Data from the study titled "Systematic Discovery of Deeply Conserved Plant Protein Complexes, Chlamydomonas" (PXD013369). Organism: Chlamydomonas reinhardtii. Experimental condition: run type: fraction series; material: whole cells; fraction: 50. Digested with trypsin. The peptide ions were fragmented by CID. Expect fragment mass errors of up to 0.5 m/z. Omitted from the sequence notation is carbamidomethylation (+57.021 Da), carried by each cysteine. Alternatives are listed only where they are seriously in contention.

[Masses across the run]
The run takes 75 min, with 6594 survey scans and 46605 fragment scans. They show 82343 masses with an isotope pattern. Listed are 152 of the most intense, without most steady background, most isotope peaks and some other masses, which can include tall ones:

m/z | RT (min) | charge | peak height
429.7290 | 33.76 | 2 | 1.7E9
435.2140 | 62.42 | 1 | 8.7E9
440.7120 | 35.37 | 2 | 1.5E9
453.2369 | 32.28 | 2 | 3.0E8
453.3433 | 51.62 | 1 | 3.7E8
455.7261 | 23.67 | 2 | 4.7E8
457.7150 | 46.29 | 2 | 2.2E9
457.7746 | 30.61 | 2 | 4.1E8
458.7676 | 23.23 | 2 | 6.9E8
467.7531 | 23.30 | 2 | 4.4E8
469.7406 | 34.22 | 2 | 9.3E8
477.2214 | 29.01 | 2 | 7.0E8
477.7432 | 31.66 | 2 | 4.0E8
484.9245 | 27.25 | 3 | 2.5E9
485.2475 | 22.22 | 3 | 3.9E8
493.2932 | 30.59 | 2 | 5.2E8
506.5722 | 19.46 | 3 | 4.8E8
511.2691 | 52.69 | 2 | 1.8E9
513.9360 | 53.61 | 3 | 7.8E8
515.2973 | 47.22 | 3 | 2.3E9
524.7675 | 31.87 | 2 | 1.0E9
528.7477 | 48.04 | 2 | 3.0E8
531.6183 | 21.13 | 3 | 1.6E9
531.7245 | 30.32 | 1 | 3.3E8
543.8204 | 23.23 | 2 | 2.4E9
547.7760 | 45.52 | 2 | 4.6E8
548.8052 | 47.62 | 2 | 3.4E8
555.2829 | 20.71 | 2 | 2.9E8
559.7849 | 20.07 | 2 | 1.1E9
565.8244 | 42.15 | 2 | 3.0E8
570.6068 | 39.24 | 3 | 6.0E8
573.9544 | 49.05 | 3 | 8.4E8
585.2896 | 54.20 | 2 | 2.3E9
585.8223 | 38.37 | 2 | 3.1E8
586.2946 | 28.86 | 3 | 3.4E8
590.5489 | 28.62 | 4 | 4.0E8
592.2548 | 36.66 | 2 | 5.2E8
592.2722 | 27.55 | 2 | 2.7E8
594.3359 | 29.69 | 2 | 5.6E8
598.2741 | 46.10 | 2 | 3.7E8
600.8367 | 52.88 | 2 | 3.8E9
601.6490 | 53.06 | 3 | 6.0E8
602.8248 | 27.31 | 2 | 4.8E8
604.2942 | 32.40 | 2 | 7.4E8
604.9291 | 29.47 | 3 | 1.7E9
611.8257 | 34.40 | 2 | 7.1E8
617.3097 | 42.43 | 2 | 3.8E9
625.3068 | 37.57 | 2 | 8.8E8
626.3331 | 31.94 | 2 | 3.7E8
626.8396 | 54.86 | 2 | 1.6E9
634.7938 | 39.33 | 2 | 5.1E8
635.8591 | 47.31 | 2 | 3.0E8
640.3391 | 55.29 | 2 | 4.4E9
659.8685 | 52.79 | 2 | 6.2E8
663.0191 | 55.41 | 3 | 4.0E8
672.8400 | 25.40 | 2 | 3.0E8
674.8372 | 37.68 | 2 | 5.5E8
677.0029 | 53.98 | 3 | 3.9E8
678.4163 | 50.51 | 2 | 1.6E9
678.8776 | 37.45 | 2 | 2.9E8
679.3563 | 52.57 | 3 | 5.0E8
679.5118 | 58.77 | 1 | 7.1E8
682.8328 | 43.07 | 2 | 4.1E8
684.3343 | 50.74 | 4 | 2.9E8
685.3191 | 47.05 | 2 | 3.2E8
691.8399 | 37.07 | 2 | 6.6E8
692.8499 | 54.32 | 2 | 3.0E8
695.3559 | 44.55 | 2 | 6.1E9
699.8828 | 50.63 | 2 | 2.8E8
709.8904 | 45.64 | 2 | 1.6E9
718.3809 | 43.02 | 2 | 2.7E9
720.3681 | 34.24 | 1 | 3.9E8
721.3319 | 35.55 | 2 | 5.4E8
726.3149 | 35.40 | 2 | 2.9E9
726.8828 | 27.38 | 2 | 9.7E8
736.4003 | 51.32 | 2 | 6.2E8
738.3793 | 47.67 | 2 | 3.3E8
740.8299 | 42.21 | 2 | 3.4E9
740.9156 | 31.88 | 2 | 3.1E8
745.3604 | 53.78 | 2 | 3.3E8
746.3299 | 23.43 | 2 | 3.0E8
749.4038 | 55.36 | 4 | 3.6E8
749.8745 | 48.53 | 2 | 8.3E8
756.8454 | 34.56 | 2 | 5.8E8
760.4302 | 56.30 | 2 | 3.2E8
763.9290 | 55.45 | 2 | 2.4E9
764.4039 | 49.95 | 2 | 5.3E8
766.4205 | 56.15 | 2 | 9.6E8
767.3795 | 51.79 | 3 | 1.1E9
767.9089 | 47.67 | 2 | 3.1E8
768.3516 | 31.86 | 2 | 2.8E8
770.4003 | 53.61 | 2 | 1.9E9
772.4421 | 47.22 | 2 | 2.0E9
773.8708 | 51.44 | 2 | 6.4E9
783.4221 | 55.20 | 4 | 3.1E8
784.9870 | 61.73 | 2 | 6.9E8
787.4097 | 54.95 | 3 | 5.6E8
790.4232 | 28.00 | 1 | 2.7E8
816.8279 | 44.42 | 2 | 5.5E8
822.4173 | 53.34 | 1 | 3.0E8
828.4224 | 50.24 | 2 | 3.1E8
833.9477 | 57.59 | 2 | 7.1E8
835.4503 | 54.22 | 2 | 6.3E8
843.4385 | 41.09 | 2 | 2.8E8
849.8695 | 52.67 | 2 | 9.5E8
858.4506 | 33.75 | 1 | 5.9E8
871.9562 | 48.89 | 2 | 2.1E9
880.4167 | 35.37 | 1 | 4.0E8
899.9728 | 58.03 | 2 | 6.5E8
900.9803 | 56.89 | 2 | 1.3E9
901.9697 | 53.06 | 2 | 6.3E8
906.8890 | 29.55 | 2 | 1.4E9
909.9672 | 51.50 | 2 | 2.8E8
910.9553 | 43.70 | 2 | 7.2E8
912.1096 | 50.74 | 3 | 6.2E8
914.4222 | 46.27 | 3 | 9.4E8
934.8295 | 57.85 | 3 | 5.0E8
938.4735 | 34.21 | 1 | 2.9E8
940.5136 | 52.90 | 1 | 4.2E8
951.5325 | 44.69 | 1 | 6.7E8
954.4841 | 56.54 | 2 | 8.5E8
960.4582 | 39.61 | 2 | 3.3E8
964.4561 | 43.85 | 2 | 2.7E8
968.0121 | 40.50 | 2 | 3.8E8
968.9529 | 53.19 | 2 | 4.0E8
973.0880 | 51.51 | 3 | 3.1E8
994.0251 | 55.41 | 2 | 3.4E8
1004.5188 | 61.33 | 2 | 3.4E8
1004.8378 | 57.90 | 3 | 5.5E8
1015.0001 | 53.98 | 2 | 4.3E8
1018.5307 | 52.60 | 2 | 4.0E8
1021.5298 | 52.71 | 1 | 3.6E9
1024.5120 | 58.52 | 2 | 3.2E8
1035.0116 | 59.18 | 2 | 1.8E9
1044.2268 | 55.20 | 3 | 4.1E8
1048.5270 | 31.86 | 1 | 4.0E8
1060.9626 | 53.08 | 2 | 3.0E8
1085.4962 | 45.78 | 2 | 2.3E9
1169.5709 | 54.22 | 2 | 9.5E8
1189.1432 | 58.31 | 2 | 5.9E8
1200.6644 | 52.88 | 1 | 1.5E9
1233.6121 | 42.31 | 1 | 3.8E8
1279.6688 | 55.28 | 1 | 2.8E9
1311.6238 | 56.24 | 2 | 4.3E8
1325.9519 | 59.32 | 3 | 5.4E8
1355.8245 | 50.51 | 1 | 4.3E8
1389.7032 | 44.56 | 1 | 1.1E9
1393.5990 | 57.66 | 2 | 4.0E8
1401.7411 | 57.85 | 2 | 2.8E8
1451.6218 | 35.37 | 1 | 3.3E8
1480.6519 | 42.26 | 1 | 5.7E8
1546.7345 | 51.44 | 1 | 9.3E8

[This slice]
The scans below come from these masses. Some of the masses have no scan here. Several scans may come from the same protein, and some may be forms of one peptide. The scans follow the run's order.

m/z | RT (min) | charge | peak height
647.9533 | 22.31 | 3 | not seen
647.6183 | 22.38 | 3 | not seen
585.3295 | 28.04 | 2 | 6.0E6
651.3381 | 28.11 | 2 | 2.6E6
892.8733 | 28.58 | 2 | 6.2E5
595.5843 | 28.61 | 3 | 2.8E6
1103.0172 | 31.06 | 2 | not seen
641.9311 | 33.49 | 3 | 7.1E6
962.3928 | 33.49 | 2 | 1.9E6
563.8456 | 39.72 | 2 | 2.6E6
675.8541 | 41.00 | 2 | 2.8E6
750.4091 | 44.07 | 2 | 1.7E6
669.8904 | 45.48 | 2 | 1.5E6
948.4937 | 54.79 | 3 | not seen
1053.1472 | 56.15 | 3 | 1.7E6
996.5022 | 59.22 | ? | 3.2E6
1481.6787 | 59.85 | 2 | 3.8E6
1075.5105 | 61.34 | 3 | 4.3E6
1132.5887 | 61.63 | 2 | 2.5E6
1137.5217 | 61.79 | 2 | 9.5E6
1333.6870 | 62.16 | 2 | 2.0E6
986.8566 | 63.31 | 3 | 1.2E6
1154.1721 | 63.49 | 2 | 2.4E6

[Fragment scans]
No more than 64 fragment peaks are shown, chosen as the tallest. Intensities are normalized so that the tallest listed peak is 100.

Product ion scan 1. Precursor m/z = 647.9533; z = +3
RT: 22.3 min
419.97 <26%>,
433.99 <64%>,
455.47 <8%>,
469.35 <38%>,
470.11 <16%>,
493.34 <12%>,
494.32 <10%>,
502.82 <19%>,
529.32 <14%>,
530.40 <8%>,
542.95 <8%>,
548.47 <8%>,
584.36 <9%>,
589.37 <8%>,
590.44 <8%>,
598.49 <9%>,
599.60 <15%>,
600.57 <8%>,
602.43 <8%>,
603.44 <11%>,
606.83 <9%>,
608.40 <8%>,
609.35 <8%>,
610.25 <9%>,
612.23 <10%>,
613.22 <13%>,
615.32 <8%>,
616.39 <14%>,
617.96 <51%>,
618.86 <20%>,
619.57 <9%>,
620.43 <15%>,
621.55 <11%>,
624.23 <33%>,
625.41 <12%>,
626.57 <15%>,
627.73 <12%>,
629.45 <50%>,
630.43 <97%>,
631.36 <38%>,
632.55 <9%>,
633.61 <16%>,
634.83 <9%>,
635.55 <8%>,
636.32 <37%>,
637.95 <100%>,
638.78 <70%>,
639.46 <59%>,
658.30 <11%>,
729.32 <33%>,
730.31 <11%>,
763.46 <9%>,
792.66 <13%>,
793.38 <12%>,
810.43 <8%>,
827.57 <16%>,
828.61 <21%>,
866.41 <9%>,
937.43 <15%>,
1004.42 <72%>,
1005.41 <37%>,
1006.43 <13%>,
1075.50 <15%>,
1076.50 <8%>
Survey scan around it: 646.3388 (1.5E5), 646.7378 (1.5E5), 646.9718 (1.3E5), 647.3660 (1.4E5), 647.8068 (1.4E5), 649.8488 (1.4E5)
Possible sequences:
1. REGADEAHAPMDEDELR selected as M+1, probability 0.70
Source protein: Saposin B-type domain-containing protein (CHLRE_03g151700v5, A8J2L8), if the peptide is right
Fragment matches: 433.99: b8++; 469.35: b9++; 502.82: y8++; 529.32: b5; 606.83: y10++; 658.30: b6; 729.32: b7; 730.31: b7 isotope; 827.57: b15++; 828.61: y15++; 866.41: b8; 937.43: b9; 1004.42: y8; 1005.41: y8 isotope; 1075.50: y9; 1076.50: y9 isotope

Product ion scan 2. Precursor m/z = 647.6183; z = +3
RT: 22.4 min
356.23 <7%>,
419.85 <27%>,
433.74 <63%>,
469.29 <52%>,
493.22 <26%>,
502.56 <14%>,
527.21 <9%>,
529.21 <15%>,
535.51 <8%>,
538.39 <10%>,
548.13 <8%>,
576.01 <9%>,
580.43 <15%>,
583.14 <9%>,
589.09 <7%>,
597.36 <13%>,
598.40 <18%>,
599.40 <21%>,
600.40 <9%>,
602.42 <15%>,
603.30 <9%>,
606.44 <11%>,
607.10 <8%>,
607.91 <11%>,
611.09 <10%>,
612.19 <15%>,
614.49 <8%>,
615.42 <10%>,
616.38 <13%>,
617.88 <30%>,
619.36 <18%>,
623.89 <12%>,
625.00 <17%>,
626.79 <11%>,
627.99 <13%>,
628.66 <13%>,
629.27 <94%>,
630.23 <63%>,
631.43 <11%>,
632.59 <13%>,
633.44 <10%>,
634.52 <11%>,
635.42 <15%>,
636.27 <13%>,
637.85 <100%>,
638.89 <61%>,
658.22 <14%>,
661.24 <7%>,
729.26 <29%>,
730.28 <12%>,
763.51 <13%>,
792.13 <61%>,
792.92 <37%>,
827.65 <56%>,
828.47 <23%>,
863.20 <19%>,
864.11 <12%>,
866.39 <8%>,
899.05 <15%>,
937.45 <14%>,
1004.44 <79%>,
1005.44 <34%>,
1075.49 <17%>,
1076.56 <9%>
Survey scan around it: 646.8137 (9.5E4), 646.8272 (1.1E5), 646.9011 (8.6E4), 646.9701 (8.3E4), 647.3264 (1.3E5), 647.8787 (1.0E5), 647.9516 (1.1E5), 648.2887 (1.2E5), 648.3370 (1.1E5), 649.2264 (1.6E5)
Possible sequences:
1. REGADEAHAPMDEDELR, probability 0.99
Source protein: Saposin B-type domain-containing protein (CHLRE_03g151700v5, A8J2L8)
Fragment matches: 356.23: b7-H2O++; 433.74: b8++; 469.29: b9++; 529.21: b5; 538.39: y9++; 607.10: y10++; 658.22: b6; 661.24: y5; 729.26: b7; 730.28: b7 isotope; 827.65: b15++; 866.39: b8; 937.45: b9; 1004.44: y8; 1005.44: y8 isotope; 1075.49: y9; 1076.56: y9 isotope

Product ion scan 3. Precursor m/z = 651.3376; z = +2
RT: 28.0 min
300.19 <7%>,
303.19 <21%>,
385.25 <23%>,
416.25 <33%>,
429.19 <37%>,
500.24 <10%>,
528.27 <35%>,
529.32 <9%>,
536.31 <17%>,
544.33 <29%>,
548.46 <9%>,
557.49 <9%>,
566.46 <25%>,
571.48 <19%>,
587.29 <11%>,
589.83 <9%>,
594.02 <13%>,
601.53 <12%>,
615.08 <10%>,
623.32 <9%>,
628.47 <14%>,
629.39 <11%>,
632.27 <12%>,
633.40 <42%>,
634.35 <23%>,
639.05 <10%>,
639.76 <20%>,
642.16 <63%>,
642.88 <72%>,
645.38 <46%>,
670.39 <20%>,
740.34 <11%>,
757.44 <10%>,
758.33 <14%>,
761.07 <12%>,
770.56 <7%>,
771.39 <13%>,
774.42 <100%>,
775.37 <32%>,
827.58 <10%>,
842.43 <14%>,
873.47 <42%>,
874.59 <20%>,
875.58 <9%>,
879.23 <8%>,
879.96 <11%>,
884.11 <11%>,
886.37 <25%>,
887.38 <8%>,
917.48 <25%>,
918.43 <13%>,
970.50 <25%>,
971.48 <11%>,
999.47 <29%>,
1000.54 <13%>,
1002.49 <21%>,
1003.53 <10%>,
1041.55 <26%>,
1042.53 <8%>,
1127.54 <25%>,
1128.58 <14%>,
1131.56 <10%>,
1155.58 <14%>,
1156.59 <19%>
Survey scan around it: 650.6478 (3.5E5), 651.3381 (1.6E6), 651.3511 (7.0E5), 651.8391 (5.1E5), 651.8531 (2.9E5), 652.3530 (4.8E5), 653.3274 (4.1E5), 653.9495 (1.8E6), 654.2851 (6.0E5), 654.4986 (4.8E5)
Possible sequences:
1. VAEEVETQLQR, probability 0.99
Source protein: Uncharacterized protein (CHLRE_12g521350v5, A8J5W3)
Fragment matches: 300.19: b3; 303.19: y2; 416.25: y3; 429.19: b4; 528.27: b5; 529.32: b5 isotope; 544.33: y4; 566.46: y9++; 642.16: precursor-H2O++; 645.38: y5; 740.34: b7-H2O; 758.33: b7; 774.42: y6; 775.37: y6 isotope; 873.47: y7; 874.59: y7 isotope; 886.37: b8; 887.38: b8 isotope; 999.47: b9; 1000.54: b9 isotope; 1002.49: y8; 1003.53: y8 isotope; 1127.54: b10; 1128.58: b10 isotope; 1131.56: y9

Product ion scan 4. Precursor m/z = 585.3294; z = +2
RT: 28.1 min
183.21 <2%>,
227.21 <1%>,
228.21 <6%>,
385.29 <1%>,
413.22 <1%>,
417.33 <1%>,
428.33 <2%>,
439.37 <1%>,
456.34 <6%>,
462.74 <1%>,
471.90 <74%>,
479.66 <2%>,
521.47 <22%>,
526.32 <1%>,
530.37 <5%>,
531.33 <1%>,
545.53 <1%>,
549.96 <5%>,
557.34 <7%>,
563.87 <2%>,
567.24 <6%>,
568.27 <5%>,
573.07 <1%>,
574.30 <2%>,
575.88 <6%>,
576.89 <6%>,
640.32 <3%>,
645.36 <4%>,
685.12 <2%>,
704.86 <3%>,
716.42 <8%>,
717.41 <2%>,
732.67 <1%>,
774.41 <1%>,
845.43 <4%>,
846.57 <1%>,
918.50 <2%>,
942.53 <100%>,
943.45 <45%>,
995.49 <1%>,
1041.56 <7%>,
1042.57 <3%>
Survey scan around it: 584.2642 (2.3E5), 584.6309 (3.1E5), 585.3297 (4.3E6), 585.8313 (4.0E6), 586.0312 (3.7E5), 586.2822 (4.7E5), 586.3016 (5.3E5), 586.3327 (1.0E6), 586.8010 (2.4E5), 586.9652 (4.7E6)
Possible sequences:
1. KVPEADILER, probability 0.99
Source protein: Saposin B-type domain-containing protein (CHLRE_03g151700v5, A8J2L8)
Fragment matches: 228.21: b2; 471.90: y8++; 521.47: y9++; 530.37: y4; 531.33: y4 isotope; 640.32: b6; 645.36: y5; 716.42: y6; 717.41: y6 isotope; 845.43: y7; 846.57: y7 isotope; 942.53: y8; 943.45: y8 isotope; 1041.56: y9; 1042.57: y9 isotope

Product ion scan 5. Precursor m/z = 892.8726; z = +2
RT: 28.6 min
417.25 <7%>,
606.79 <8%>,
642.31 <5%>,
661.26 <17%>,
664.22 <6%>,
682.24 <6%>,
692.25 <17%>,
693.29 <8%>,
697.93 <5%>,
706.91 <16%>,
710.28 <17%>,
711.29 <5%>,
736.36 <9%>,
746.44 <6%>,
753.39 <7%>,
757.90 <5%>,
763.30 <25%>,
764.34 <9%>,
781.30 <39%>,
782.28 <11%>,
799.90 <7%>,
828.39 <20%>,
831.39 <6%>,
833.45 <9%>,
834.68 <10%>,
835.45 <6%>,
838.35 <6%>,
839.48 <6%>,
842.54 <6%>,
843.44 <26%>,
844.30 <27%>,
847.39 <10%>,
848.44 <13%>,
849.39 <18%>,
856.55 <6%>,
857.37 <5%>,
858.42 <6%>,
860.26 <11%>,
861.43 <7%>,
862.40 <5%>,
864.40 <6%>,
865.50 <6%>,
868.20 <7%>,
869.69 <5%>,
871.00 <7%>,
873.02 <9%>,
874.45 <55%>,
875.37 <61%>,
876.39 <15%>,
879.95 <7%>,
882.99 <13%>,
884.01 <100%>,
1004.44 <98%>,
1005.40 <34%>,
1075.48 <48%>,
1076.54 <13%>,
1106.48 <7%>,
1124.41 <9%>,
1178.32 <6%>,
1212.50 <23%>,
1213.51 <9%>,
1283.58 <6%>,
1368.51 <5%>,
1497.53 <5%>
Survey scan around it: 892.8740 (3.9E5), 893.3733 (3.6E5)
Against scan 2, the neutral mass is about 156.10 Da lighter. The peaks in common include that scan's y5, y8, y9 and y10++. Moved by the same mass: scan 2's b8 to 710.28 (b7 here), b9 to 781.30 (b8 here).
Possible sequences:
1. EGADEAHAPMDEDELR, probability 0.99
Source protein: Saposin B-type domain-containing protein (CHLRE_03g151700v5, A8J2L8)
Fragment matches: 417.25: y3; 606.79: y10++; 642.31: y11++; 661.26: y5; 682.24: a7; 692.25: b7-H2O; 706.91: y12++; 710.28: b7; 711.29: b7 isotope; 753.39: a8; 763.30: b8-H2O; 781.30: b8; 782.28: b8 isotope; 799.90: y14++; 828.39: y15++; 860.26: b9-H2O; 861.43: b9-H2O isotope; 884.01: precursor-H2O++; 1004.44: y8; 1005.40: y8 isotope; 1075.48: y9; 1076.54: y9 isotope; 1106.48: b11-H2O; 1124.41: b11; 1212.50: y10; 1213.51: y10 isotope; 1283.58: y11; 1368.51: b13; 1497.53: b14

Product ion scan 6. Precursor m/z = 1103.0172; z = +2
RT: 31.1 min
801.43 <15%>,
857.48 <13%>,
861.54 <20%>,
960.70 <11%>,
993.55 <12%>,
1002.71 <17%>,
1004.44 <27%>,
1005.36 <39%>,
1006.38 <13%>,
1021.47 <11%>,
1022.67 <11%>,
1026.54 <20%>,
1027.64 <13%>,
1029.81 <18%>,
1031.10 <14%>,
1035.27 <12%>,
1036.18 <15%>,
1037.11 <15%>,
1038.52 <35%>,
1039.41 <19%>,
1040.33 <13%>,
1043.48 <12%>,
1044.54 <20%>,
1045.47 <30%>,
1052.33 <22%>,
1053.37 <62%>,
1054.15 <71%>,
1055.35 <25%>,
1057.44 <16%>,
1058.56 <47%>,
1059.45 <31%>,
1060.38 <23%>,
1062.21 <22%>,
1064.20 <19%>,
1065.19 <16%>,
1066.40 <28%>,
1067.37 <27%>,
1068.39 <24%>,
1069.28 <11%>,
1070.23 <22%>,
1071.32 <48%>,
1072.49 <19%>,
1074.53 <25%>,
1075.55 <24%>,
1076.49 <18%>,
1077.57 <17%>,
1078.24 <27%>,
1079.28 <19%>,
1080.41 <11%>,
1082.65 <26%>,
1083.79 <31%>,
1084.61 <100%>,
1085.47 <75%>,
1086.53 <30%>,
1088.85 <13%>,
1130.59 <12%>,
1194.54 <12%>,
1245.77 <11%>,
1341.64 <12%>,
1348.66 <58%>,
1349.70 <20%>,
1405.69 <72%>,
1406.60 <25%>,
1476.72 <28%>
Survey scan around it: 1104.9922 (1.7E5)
Possible sequences:
1. ISLQSEAAGPGPAGM(+15.99)M(+15.99)AGGGGAASK, probability 0.90
Source protein: Uncharacterized protein (CHLRE_12g521350v5, A8J5W3)
Fragment matches: 857.48: b9; 993.55: b11-H2O; 1026.54: y12; 1027.64: y12 isotope; 1194.54: y14; 1348.66: y16; 1349.70: y16 isotope; 1405.69: y17; 1406.60: y17 isotope; 1476.72: y18

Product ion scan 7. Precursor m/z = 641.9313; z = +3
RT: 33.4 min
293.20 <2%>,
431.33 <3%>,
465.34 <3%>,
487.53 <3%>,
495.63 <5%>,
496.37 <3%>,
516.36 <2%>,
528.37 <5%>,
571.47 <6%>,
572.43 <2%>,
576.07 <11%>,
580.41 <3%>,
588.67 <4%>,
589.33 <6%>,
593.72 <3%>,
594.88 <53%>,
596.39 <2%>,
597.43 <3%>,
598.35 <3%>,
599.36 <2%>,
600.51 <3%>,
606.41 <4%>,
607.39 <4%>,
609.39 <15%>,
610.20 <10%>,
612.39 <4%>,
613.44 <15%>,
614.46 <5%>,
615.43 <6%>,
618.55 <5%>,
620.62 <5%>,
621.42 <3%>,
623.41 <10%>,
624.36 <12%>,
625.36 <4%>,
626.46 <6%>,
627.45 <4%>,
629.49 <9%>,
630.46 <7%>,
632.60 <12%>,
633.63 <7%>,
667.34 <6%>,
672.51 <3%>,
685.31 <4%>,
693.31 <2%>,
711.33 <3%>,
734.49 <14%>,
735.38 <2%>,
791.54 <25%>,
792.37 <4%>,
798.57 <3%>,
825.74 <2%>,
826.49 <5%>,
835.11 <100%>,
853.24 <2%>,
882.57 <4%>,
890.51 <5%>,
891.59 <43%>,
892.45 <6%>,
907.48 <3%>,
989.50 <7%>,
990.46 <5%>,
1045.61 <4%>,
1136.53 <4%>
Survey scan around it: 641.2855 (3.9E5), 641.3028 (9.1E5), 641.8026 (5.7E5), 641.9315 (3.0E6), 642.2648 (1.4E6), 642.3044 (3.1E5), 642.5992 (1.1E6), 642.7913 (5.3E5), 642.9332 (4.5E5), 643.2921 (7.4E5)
Possible sequences:
1. AAISNWMCHDASDACSK, probability 0.99
Source protein: Saposin B-type domain-containing protein (CHLRE_03g151700v5, A8J2L8)
Fragment matches: 465.34: y4; 576.07: y10++; 593.72: b10++; 594.88: y15+++; 629.49: b11++; 632.60: y11-H2O++ or y11-NH3++; 667.34: y6; 734.49: y12++; 791.54: y13++; 835.11: y14++; 853.24: y8; 891.59: y15++

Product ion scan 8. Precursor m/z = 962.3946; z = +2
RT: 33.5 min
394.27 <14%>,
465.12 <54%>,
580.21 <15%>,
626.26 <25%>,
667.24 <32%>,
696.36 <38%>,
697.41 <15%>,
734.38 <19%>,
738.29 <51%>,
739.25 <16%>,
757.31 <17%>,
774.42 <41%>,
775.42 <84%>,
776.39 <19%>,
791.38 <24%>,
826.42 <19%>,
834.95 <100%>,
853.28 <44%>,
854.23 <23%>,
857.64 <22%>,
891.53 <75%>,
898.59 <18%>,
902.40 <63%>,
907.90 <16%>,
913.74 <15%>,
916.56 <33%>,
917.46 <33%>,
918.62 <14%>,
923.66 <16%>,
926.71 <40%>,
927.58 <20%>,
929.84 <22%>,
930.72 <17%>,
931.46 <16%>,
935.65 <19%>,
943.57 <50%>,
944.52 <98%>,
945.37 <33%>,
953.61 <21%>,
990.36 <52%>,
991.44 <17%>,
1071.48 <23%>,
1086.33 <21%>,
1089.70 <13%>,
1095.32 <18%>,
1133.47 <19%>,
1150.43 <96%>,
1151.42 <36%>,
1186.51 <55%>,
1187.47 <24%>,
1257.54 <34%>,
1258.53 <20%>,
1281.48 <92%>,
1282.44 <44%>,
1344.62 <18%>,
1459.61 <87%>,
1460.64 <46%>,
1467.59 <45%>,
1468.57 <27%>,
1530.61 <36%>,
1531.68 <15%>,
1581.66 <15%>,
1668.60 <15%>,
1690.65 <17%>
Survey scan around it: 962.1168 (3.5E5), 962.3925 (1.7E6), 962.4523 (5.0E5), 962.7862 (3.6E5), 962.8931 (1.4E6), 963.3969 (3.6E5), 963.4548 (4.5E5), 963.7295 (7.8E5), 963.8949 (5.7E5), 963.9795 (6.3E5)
The same neutral mass as scan 7, at another charge and at about the same time. Shared peaks include scan 7's y4, y6, y8, y12++, y13++, y14++ and y15++.
Possible sequences:
1. AAISNWMCHDASDACSK, probability 0.99
Source protein: Saposin B-type domain-containing protein (CHLRE_03g151700v5, A8J2L8)
Fragment matches: 394.27: y3; 465.12: y4; 580.21: y5; 626.26: b6-NH3; 667.24: y6; 734.38: y12++; 738.29: y7; 739.25: y7 isotope; 757.31: b7-NH3; 774.42: b7; 791.38: y13++; 834.95: y14++; 853.28: y8; 854.23: y8 isotope; 891.53: y15++; 953.61: precursor-H2O++; 990.36: y9; 991.44: y9 isotope; 1071.48: b9; 1133.47: y10-NH3; 1150.43: y10; 1151.42: y10 isotope; 1186.51: b10; 1187.47: b10 isotope; 1257.54: b11; 1258.53: b11 isotope; 1281.48: y11; 1282.44: y11 isotope; 1344.62: b12; 1459.61: b13; 1460.64: b13 isotope; 1467.59: y12; 1468.57: y12 isotope; 1530.61: b14; 1531.68: b14 isotope; 1581.66: y13; 1668.60: y14; 1690.65: b15

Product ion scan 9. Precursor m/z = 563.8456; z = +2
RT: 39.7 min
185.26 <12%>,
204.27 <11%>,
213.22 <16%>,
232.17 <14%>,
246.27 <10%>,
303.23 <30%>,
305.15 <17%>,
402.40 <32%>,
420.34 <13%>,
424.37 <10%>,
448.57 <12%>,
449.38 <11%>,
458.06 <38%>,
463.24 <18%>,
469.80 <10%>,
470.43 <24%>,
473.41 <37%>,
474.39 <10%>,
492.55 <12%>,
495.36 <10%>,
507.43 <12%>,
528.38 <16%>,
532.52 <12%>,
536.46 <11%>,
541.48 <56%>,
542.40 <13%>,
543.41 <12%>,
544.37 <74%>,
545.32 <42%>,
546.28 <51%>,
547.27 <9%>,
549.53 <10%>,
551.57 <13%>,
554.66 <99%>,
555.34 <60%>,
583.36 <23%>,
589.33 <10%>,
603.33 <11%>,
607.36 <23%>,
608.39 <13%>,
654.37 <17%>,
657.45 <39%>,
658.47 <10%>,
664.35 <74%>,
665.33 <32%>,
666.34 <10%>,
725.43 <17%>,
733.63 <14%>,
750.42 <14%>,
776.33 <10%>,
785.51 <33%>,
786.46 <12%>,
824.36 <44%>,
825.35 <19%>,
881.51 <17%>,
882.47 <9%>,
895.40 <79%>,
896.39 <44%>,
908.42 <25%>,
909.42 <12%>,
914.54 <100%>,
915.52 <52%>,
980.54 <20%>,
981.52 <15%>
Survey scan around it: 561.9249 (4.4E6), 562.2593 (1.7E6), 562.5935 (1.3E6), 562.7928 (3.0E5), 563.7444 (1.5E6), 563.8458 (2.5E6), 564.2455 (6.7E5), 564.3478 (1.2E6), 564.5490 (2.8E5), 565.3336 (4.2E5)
Possible sequences:
1. LVEQLAAGVVK, probability 0.99
Source protein: Uncharacterized protein (CHLRE_12g521350v5, A8J5W3)
Fragment matches: 185.26: a2; 213.22: b2; 246.27: y2; 402.40: y4; 458.06: y9++; 470.43: b4; 473.41: y5; 474.39: y5 isotope; 507.43: y10++; 544.37: y6; 554.66: precursor-H2O++; 583.36: b5; 654.37: b6; 657.45: y7; 658.47: y7 isotope; 725.43: b7; 785.51: y8; 786.46: y8 isotope; 881.51: b9; 882.47: b9 isotope; 914.54: y9; 915.52: y9 isotope; 980.54: b10; 981.52: b10 isotope

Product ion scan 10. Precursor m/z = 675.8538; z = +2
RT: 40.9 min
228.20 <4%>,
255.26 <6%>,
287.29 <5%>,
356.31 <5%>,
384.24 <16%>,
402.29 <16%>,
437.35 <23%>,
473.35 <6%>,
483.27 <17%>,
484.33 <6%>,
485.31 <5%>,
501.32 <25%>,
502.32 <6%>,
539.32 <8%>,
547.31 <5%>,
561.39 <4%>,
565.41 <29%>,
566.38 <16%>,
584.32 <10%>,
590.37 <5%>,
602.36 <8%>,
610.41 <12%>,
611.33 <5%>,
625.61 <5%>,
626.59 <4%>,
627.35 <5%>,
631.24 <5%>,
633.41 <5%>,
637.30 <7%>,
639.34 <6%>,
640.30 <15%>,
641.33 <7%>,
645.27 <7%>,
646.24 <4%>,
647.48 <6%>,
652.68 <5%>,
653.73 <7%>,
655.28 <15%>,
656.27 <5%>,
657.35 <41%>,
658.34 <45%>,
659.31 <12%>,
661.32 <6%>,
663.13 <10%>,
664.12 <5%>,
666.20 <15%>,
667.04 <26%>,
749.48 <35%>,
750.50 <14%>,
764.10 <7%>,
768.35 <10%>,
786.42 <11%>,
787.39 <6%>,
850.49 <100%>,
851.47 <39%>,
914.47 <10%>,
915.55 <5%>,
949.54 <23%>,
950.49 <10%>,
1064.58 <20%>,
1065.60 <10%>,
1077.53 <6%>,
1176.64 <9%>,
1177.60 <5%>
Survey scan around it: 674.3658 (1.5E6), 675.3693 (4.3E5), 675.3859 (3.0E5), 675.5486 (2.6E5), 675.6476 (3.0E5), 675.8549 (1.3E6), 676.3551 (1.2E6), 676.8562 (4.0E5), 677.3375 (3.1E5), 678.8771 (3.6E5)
Possible sequences:
1. TGGADVTALQYVR, probability 0.99
Source protein: Uncharacterized protein (CHLRE_12g521350v5, A8J5W3)
Fragment matches: 287.29: b4; 384.24: b5-H2O; 402.29: b5; 437.35: y3; 473.35: a6; 483.27: b6-H2O; 484.33: b6-H2O isotope; 501.32: b6; 502.32: b6 isotope; 547.31: y4-H2O; 565.41: y4; 584.32: b7-H2O; 602.36: b7; 655.28: b8-H2O; 656.27: b8-H2O isotope; 661.32: y5-NH3; 667.04: precursor-H2O++; 749.48: y6; 750.50: y6 isotope; 768.35: b9-H2O; 786.42: b9; 787.39: b9 isotope; 850.49: y7; 851.47: y7 isotope; 914.47: b10; 915.55: b10 isotope; 949.54: y8; 950.49: y8 isotope; 1064.58: y9; 1065.60: y9 isotope; 1077.53: b11; 1176.64: b12; 1177.60: b12 isotope

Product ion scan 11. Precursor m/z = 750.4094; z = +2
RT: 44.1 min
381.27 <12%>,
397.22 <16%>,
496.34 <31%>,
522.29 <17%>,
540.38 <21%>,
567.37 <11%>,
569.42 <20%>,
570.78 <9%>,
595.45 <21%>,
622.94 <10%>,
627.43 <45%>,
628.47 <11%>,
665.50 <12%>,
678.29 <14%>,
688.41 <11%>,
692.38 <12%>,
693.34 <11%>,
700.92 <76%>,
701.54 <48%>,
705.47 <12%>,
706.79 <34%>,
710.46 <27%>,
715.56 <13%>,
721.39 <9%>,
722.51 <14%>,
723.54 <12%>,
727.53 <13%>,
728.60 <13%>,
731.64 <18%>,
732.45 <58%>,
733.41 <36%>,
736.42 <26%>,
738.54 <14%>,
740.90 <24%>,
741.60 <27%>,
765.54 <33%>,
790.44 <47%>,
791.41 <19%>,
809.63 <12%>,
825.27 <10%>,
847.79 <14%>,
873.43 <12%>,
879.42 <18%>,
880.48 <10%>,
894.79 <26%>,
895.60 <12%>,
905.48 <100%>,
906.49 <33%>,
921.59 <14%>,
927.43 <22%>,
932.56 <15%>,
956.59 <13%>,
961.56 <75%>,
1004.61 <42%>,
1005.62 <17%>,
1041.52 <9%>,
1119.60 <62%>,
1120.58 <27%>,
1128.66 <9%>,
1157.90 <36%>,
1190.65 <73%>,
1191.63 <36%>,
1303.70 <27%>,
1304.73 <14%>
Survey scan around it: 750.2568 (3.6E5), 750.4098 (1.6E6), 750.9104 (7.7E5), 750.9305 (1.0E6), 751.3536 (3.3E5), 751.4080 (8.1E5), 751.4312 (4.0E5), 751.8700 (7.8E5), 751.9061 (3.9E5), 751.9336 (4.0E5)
Possible sequences:
1. VPIADVDYPAVAAAK, probability 0.99
Source protein: 4-alpha-glucanotransferase (STA11, Q9FDV9)
Fragment matches: 381.27: b4; 496.34: b5; 567.37: a6; 595.45: b6; 627.43: y7; 628.47: y7 isotope; 692.38: b7-H2O; 700.92: y14++; 710.46: b7; 741.60: precursor-H2O++; 790.44: y8; 791.41: y8 isotope; 873.43: b8; 905.48: y9; 906.49: y9 isotope; 1004.61: y10; 1005.62: y10 isotope; 1041.52: b10; 1119.60: y11; 1120.58: y11 isotope; 1190.65: y12; 1191.63: y12 isotope; 1303.70: y13; 1304.73: y13 isotope

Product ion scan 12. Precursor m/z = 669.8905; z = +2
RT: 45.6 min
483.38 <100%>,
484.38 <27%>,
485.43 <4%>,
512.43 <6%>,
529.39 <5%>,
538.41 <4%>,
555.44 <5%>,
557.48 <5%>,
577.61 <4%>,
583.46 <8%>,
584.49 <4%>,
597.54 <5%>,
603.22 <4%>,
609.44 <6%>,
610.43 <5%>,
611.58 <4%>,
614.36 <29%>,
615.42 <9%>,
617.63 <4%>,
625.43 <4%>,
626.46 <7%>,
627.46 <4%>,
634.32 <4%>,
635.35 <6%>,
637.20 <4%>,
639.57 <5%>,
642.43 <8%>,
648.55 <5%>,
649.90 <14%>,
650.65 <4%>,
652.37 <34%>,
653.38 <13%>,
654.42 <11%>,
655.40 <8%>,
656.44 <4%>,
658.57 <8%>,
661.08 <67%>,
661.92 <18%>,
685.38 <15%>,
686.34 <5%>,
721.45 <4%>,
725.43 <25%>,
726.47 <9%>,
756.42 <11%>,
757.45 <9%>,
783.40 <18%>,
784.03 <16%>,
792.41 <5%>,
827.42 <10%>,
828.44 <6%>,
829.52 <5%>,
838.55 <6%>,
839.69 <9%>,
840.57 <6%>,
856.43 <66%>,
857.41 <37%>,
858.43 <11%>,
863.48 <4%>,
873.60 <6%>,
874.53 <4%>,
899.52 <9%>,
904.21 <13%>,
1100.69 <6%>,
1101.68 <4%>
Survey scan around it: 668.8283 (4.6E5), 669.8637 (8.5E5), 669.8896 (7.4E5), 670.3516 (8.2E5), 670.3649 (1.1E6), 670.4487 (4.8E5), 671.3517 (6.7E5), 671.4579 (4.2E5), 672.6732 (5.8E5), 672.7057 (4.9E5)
Possible sequences:
1. HTNIATSLLGAIK, probability 0.90
Source protein: Uncharacterized protein (CHLRE_12g521350v5, A8J5W3)
Fragment matches: 483.38: y5-H2O; 484.38: y5-H2O isotope; 614.36: y6; 615.42: y6 isotope; 661.08: precursor-H2O++; 725.43: b7; 726.47: b7 isotope; 838.55: b8; 873.60: y9; 874.53: y9 isotope; 1100.69: y11; 1101.68: y11 isotope

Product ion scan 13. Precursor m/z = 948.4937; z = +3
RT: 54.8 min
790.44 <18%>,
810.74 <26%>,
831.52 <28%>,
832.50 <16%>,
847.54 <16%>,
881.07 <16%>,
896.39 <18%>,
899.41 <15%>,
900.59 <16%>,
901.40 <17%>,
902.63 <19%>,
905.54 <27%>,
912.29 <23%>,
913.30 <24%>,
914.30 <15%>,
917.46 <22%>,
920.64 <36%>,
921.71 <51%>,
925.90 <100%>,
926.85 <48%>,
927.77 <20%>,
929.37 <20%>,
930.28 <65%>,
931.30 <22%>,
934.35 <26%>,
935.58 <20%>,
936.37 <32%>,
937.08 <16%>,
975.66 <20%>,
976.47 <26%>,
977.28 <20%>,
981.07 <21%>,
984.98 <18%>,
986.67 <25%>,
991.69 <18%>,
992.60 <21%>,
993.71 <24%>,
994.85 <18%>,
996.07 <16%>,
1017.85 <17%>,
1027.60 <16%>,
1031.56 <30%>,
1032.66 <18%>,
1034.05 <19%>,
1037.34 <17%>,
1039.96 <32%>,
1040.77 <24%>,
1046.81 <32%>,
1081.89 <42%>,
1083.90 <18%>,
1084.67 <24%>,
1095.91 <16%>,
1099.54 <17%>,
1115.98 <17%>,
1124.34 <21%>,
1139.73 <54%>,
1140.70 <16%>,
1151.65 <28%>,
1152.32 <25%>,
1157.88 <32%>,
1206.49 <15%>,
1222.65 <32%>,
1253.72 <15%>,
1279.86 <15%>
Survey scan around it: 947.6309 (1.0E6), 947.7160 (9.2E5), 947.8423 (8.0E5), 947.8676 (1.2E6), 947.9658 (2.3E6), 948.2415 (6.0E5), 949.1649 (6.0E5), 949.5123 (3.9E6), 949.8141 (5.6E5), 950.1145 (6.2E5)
Possible sequences:
1. DGLLEFSETPPRVPIADVDYPAVAAAK selected as M+2, probability 0.50
Source protein: 4-alpha-glucanotransferase (STA11, Q9FDV9), if the peptide is right
Fragment matches: 790.44: y8; 905.54: y9; 925.90: y18++; 992.60: b9; 1157.88: y22++

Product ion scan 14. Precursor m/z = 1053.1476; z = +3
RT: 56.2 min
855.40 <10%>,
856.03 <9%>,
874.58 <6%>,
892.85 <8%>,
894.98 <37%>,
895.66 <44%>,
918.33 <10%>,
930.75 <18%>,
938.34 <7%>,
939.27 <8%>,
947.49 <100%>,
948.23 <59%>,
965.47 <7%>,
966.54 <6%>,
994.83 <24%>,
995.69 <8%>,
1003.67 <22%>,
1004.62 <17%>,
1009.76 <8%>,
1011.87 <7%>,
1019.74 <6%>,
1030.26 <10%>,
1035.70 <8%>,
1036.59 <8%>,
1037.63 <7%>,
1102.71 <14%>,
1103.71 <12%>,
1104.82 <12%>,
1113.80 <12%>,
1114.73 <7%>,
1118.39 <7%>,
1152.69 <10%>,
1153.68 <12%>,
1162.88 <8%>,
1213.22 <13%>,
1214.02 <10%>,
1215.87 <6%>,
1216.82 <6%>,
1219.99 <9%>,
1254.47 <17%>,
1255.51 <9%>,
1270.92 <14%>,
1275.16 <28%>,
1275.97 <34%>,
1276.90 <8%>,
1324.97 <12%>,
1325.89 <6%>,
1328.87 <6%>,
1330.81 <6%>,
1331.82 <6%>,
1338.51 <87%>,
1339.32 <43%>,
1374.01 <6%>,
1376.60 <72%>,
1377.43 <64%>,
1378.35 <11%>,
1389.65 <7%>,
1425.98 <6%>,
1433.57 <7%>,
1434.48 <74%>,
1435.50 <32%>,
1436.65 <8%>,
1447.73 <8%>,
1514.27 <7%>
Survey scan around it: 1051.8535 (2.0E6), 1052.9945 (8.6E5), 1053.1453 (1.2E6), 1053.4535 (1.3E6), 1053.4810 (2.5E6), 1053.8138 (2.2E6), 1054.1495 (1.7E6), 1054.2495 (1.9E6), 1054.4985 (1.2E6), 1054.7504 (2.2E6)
Possible sequences:
1. MCDPDTDDGEWITKYDIVEEDSALVLK, probability 0.90
Source protein: Saposin B-type domain-containing protein (CHLRE_03g151700v5, A8J2L8)
Fragment matches: 874.58: y8; 1003.67: y9; 1004.62: y9 isotope; 1011.87: y17++; 1102.71: y10; 1104.82: y19++; 1118.39: b10-H2O; 1215.87: y11; 1219.99: y21++; 1330.81: y12; 1331.82: y12 isotope; 1376.60: y24++

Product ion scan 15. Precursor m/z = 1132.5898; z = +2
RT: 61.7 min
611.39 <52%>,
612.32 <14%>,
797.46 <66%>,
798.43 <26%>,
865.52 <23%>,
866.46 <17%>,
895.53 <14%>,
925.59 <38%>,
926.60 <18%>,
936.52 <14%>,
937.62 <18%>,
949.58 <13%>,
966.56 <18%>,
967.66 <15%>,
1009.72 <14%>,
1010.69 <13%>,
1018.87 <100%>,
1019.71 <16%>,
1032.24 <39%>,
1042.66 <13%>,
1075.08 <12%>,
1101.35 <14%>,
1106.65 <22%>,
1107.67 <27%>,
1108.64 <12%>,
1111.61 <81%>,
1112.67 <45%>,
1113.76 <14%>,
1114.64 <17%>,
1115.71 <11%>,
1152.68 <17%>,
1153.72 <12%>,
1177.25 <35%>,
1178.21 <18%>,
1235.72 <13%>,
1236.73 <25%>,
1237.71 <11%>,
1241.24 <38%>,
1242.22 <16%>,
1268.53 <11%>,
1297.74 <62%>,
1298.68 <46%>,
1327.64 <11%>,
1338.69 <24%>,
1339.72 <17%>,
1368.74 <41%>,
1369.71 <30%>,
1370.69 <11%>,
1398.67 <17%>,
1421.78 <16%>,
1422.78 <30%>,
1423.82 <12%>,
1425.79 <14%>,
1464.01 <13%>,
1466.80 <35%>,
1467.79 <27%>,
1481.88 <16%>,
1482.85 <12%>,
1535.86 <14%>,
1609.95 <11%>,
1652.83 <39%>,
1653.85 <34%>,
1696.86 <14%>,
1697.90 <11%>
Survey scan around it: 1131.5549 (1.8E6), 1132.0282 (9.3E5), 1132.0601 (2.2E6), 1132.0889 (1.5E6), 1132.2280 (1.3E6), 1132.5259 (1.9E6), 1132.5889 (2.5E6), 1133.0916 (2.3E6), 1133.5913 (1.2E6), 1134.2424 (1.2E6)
Possible sequences:
1. NLPELSQLAWWQWPEPLR selected as M+1, probability 0.99
Source protein: 4-alpha-glucanotransferase (STA11, Q9FDV9)
Fragment matches: 611.39: y5; 612.32: y5 isotope; 797.46: y6; 798.43: y6 isotope; 895.53: b8; 925.59: y7; 926.60: y7 isotope; 949.58: b9-NH3; 966.56: b9; 1018.87: y16++; 1075.08: y17++; 1111.61: y8; 1112.67: y8 isotope; 1152.68: b10; 1153.72: b10 isotope; 1297.74: y9; 1298.68: y9 isotope; 1338.69: b11; 1339.72: b11 isotope; 1368.74: y10; 1369.71: y10 isotope; 1466.80: b12; 1467.79: b12 isotope; 1481.88: y11; 1482.85: y11 isotope; 1609.95: y12; 1652.83: b13; 1653.85: b13 isotope; 1696.86: y13; 1697.90: y13 isotope

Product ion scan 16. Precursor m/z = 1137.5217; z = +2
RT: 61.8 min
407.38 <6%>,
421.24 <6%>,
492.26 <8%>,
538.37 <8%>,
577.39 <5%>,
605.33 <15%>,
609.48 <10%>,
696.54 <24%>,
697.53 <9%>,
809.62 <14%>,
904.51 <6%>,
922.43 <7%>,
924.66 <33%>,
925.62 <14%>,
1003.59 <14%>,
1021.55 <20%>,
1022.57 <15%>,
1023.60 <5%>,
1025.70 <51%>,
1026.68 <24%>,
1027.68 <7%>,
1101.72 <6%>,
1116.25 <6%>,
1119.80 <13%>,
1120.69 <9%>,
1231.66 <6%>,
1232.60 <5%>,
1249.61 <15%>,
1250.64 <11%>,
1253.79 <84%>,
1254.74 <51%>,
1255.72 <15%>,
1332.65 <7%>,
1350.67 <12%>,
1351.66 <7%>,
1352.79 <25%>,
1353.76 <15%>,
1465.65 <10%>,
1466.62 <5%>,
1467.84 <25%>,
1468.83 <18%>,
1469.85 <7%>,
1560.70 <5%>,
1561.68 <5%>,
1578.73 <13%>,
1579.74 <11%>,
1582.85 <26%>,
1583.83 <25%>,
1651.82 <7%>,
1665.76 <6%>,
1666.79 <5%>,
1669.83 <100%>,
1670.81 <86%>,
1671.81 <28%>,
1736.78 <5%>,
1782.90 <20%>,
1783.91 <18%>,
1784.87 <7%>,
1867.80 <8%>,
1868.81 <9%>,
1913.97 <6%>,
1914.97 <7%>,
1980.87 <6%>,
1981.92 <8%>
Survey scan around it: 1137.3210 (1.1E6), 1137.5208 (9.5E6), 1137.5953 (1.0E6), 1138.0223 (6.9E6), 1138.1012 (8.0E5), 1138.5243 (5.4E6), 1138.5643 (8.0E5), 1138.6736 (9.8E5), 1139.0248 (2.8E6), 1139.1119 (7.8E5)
Possible sequences:
1. ACEMISDDVDLTDLSAMLFK, probability 0.99
Source protein: Saposin B-type domain-containing protein (CHLRE_03g151700v5, A8J2L8)
Fragment matches: 407.38: y3; 492.26: b4; 538.37: y4; 577.39: a5; 605.33: b5; 609.48: y5; 696.54: y6; 697.53: y6 isotope; 809.62: y7; 904.51: b8-H2O; 922.43: b8; 924.66: y8; 925.62: y8 isotope; 1003.59: b9-H2O; 1021.55: b9; 1022.57: b9 isotope; 1025.70: y9; 1026.68: y9 isotope; 1231.66: b11-H2O; 1232.60: b11-H2O isotope; 1249.61: b11; 1250.64: b11 isotope; 1253.79: y11; 1254.74: y11 isotope; 1332.65: b12-H2O; 1350.67: b12; 1351.66: b12 isotope; 1352.79: y12; 1353.76: y12 isotope; 1465.65: b13; 1466.62: b13 isotope; 1467.84: y13; 1468.83: y13 isotope; 1560.70: b14-H2O; 1578.73: b14; 1579.74: b14 isotope; 1582.85: y14; 1583.83: y14 isotope; 1651.82: y15-H2O; 1665.76: b15; 1666.79: b15 isotope; 1669.83: y15; 1670.81: y15 isotope; 1736.78: b16; 1782.90: y16; 1783.91: y16 isotope; 1867.80: b17; 1868.81: b17 isotope; 1913.97: y17; 1914.97: y17 isotope; 1980.87: b18; 1981.92: b18 isotope

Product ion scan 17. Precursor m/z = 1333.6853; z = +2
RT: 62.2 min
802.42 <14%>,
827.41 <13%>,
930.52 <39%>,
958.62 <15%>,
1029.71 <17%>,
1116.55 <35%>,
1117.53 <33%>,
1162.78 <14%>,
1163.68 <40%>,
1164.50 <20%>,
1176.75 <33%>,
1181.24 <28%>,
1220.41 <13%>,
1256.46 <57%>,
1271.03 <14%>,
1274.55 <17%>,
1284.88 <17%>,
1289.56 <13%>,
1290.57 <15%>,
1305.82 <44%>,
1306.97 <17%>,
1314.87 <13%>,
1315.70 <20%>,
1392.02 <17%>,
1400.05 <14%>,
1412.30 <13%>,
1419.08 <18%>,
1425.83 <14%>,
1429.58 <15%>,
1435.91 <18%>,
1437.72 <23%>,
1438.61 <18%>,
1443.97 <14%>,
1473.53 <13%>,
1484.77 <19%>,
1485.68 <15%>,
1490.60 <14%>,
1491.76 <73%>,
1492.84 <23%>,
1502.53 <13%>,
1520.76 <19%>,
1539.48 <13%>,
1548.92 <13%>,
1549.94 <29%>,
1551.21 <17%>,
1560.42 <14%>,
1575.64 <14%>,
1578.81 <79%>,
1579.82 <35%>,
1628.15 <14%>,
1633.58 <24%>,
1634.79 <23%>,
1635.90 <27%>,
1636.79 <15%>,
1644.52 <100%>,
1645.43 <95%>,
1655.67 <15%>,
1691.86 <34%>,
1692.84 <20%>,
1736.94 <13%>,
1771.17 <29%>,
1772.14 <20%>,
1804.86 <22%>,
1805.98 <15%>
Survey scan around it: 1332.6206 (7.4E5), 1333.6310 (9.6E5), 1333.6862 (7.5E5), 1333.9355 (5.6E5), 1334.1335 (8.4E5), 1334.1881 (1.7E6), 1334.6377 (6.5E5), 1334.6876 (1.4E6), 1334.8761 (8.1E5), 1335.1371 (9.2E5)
Possible sequences:
1. QVLYGATELLSGEEFVQQLSELGR, probability 0.90
Source protein: Uncharacterized protein (CHLRE_12g521350v5, A8J5W3)
Fragment matches: 802.42: y7; 930.52: y8; 958.62: b9-NH3 or y17-H2O++; 1029.71: y9; 1163.68: y21++; 1176.75: y10; 1220.41: y22++; 1305.82: y11; 1306.97: y11 isotope; 1491.76: y13; 1492.84: y13 isotope; 1578.81: y14; 1579.82: y14 isotope; 1691.86: y15; 1692.84: y15 isotope; 1736.94: b16; 1804.86: y16; 1805.98: y16 isotope

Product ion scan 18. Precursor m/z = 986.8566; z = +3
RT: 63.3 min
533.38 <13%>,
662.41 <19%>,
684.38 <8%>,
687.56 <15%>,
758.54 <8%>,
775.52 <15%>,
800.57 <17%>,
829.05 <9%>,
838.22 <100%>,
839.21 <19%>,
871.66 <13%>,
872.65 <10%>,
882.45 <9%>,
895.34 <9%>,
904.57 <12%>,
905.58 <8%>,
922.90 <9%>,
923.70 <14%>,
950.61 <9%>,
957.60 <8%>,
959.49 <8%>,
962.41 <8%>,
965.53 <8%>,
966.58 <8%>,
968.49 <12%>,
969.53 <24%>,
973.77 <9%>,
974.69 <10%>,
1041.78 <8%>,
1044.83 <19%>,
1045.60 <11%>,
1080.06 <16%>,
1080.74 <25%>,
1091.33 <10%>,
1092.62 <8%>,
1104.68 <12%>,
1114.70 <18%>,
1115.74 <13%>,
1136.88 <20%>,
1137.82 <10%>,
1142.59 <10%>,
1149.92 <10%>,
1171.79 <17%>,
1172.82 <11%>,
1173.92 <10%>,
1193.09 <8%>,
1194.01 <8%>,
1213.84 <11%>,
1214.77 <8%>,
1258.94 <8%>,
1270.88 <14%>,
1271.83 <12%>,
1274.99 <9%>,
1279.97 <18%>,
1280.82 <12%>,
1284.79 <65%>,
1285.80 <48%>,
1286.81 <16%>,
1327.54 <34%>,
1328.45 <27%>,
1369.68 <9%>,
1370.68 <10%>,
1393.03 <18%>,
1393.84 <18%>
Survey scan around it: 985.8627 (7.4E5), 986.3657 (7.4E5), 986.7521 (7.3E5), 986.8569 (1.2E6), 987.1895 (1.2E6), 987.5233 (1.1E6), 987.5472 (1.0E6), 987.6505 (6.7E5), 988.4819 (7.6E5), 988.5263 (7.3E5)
Possible sequences:
1. LALIYILAQDGLPSEQELSELEQVMR, probability 0.99
Source protein: Uncharacterized protein (CHLRE_12g521350v5, A8J5W3)
Fragment matches: 533.38: y4; 662.41: y5; 687.56: b6; 775.52: y6; 800.57: b7; 838.22: y14++; 871.66: b8; 904.57: y7; 905.58: y7 isotope; 1044.83: y18++; 1080.06: y19++; 1092.62: b20++; 1104.68: y9; 1114.70: b10; 1115.74: b10 isotope; 1136.88: y20++; 1171.79: b11; 1172.82: b11 isotope; 1193.09: y21++; 1213.84: b22++; 1274.99: y22++; 1284.79: b12; 1285.80: b12 isotope; 1327.54: b24++; 1393.03: b25++

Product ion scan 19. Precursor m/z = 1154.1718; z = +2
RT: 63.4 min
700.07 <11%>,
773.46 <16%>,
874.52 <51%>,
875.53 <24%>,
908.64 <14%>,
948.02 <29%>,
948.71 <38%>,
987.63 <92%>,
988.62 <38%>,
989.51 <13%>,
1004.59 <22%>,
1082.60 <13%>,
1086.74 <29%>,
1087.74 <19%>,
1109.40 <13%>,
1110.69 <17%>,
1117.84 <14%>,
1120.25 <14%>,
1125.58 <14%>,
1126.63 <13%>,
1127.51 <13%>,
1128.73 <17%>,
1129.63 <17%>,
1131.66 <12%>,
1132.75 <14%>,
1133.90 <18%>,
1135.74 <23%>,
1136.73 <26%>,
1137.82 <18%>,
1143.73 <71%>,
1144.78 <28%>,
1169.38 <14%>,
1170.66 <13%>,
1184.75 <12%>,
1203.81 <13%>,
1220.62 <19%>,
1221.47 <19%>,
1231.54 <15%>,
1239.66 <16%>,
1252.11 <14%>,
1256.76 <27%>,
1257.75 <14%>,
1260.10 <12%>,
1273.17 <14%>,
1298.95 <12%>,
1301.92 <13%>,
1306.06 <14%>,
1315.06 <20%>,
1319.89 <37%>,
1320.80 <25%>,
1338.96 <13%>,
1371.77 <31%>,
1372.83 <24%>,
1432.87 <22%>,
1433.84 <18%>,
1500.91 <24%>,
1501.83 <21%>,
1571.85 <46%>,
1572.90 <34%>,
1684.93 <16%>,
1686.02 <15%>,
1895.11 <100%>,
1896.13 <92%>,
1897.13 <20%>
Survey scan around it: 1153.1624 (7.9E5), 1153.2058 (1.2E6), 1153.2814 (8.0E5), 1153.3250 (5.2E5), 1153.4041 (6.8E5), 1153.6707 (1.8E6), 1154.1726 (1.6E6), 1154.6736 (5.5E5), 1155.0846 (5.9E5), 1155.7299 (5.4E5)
Possible sequences:
1. ALGAVPILAEDLGVITTDVVALR selected as M+1, probability 0.99
Source protein: 4-alpha-glucanotransferase (STA11, Q9FDV9)
Fragment matches: 773.46: y7; 874.52: y8; 875.53: y8 isotope; 948.02: y18++; 987.63: y9; 988.62: y9 isotope; 1086.74: y10; 1087.74: y10 isotope; 1135.74: a12; 1143.73: y11; 1220.62: b13; 1256.76: y12; 1257.75: y12 isotope; 1319.89: b14; 1320.80: b14 isotope; 1371.77: y13; 1372.83: y13 isotope; 1432.87: b15; 1433.84: b15 isotope; 1500.91: y14; 1501.83: y14 isotope; 1571.85: y15; 1572.90: y15 isotope; 1684.93: y16; 1686.02: y16 isotope; 1895.11: y18; 1896.13: y18 isotope

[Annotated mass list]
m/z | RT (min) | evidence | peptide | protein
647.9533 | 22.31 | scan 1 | REGADEAHAPMDEDELR selected as M+1 (uncertain) | Saposin B-type domain-containing protein (A8J2L8), if the peptide is right
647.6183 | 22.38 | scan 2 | REGADEAHAPMDEDELR | Saposin B-type domain-containing protein (A8J2L8)
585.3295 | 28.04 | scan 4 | KVPEADILER | Saposin B-type domain-containing protein (A8J2L8)
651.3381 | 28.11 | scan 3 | VAEEVETQLQR | Uncharacterized protein (A8J5W3)
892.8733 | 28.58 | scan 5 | EGADEAHAPMDEDELR | Saposin B-type domain-containing protein (A8J2L8)
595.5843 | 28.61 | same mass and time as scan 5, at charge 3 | EGADEAHAPMDEDELR | Saposin B-type domain-containing protein (A8J2L8)
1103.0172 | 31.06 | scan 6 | ISLQSEAAGPGPAGM(+15.99)M(+15.99)AGGGGAASK | Uncharacterized protein (A8J5W3)
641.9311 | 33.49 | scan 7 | AAISNWMCHDASDACSK | Saposin B-type domain-containing protein (A8J2L8)
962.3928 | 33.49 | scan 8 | AAISNWMCHDASDACSK | Saposin B-type domain-containing protein (A8J2L8)
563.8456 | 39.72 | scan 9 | LVEQLAAGVVK | Uncharacterized protein (A8J5W3)
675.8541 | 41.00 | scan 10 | TGGADVTALQYVR | Uncharacterized protein (A8J5W3)
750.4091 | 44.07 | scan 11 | VPIADVDYPAVAAAK | STA11
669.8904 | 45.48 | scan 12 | HTNIATSLLGAIK | Uncharacterized protein (A8J5W3)
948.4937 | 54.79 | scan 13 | DGLLEFSETPPRVPIADVDYPAVAAAK selected as M+2 (only a guess) | STA11, if the peptide is right
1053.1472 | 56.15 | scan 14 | MCDPDTDDGEWITKYDIVEEDSALVLK | Saposin B-type domain-containing protein (A8J2L8)
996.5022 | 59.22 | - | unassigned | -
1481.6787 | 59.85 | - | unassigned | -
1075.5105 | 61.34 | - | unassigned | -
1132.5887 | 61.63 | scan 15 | NLPELSQLAWWQWPEPLR selected as M+1 | STA11
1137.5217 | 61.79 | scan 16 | ACEMISDDVDLTDLSAMLFK | Saposin B-type domain-containing protein (A8J2L8)
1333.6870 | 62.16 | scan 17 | QVLYGATELLSGEEFVQQLSELGR | Uncharacterized protein (A8J5W3)
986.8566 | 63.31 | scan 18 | LALIYILAQDGLPSEQELSELEQVMR | Uncharacterized protein (A8J5W3)
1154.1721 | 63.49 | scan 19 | ALGAVPILAEDLGVITTDVVALR selected as M+1 | STA11

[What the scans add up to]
- Scans 2, 4, 5, 7, 8, 14 and 16: 6 peptides of Saposin B-type domain-containing protein (CHLRE_03g151700v5, A8J2L8). These scans cover residues 70-79, 83-109, 127-146, 151-167 and 175-191 of its 314 residues. Scan 1 may belong here too.
- Scans 3, 6, 9, 10, 12, 17 and 18: 7 peptides of Uncharacterized protein (CHLRE_12g521350v5, A8J5W3). These scans cover residues 114-124, 274-298, 321-331, 386-398, 439-477 and 612-635 of its 640 residues.
- Scans 11, 15 and 19: 3 peptides of 4-alpha-glucanotransferase (STA11, Q9FDV9). These scans cover residues 172-186, 231-248 and 415-437 of its 585 residues. Scan 13 may belong here too.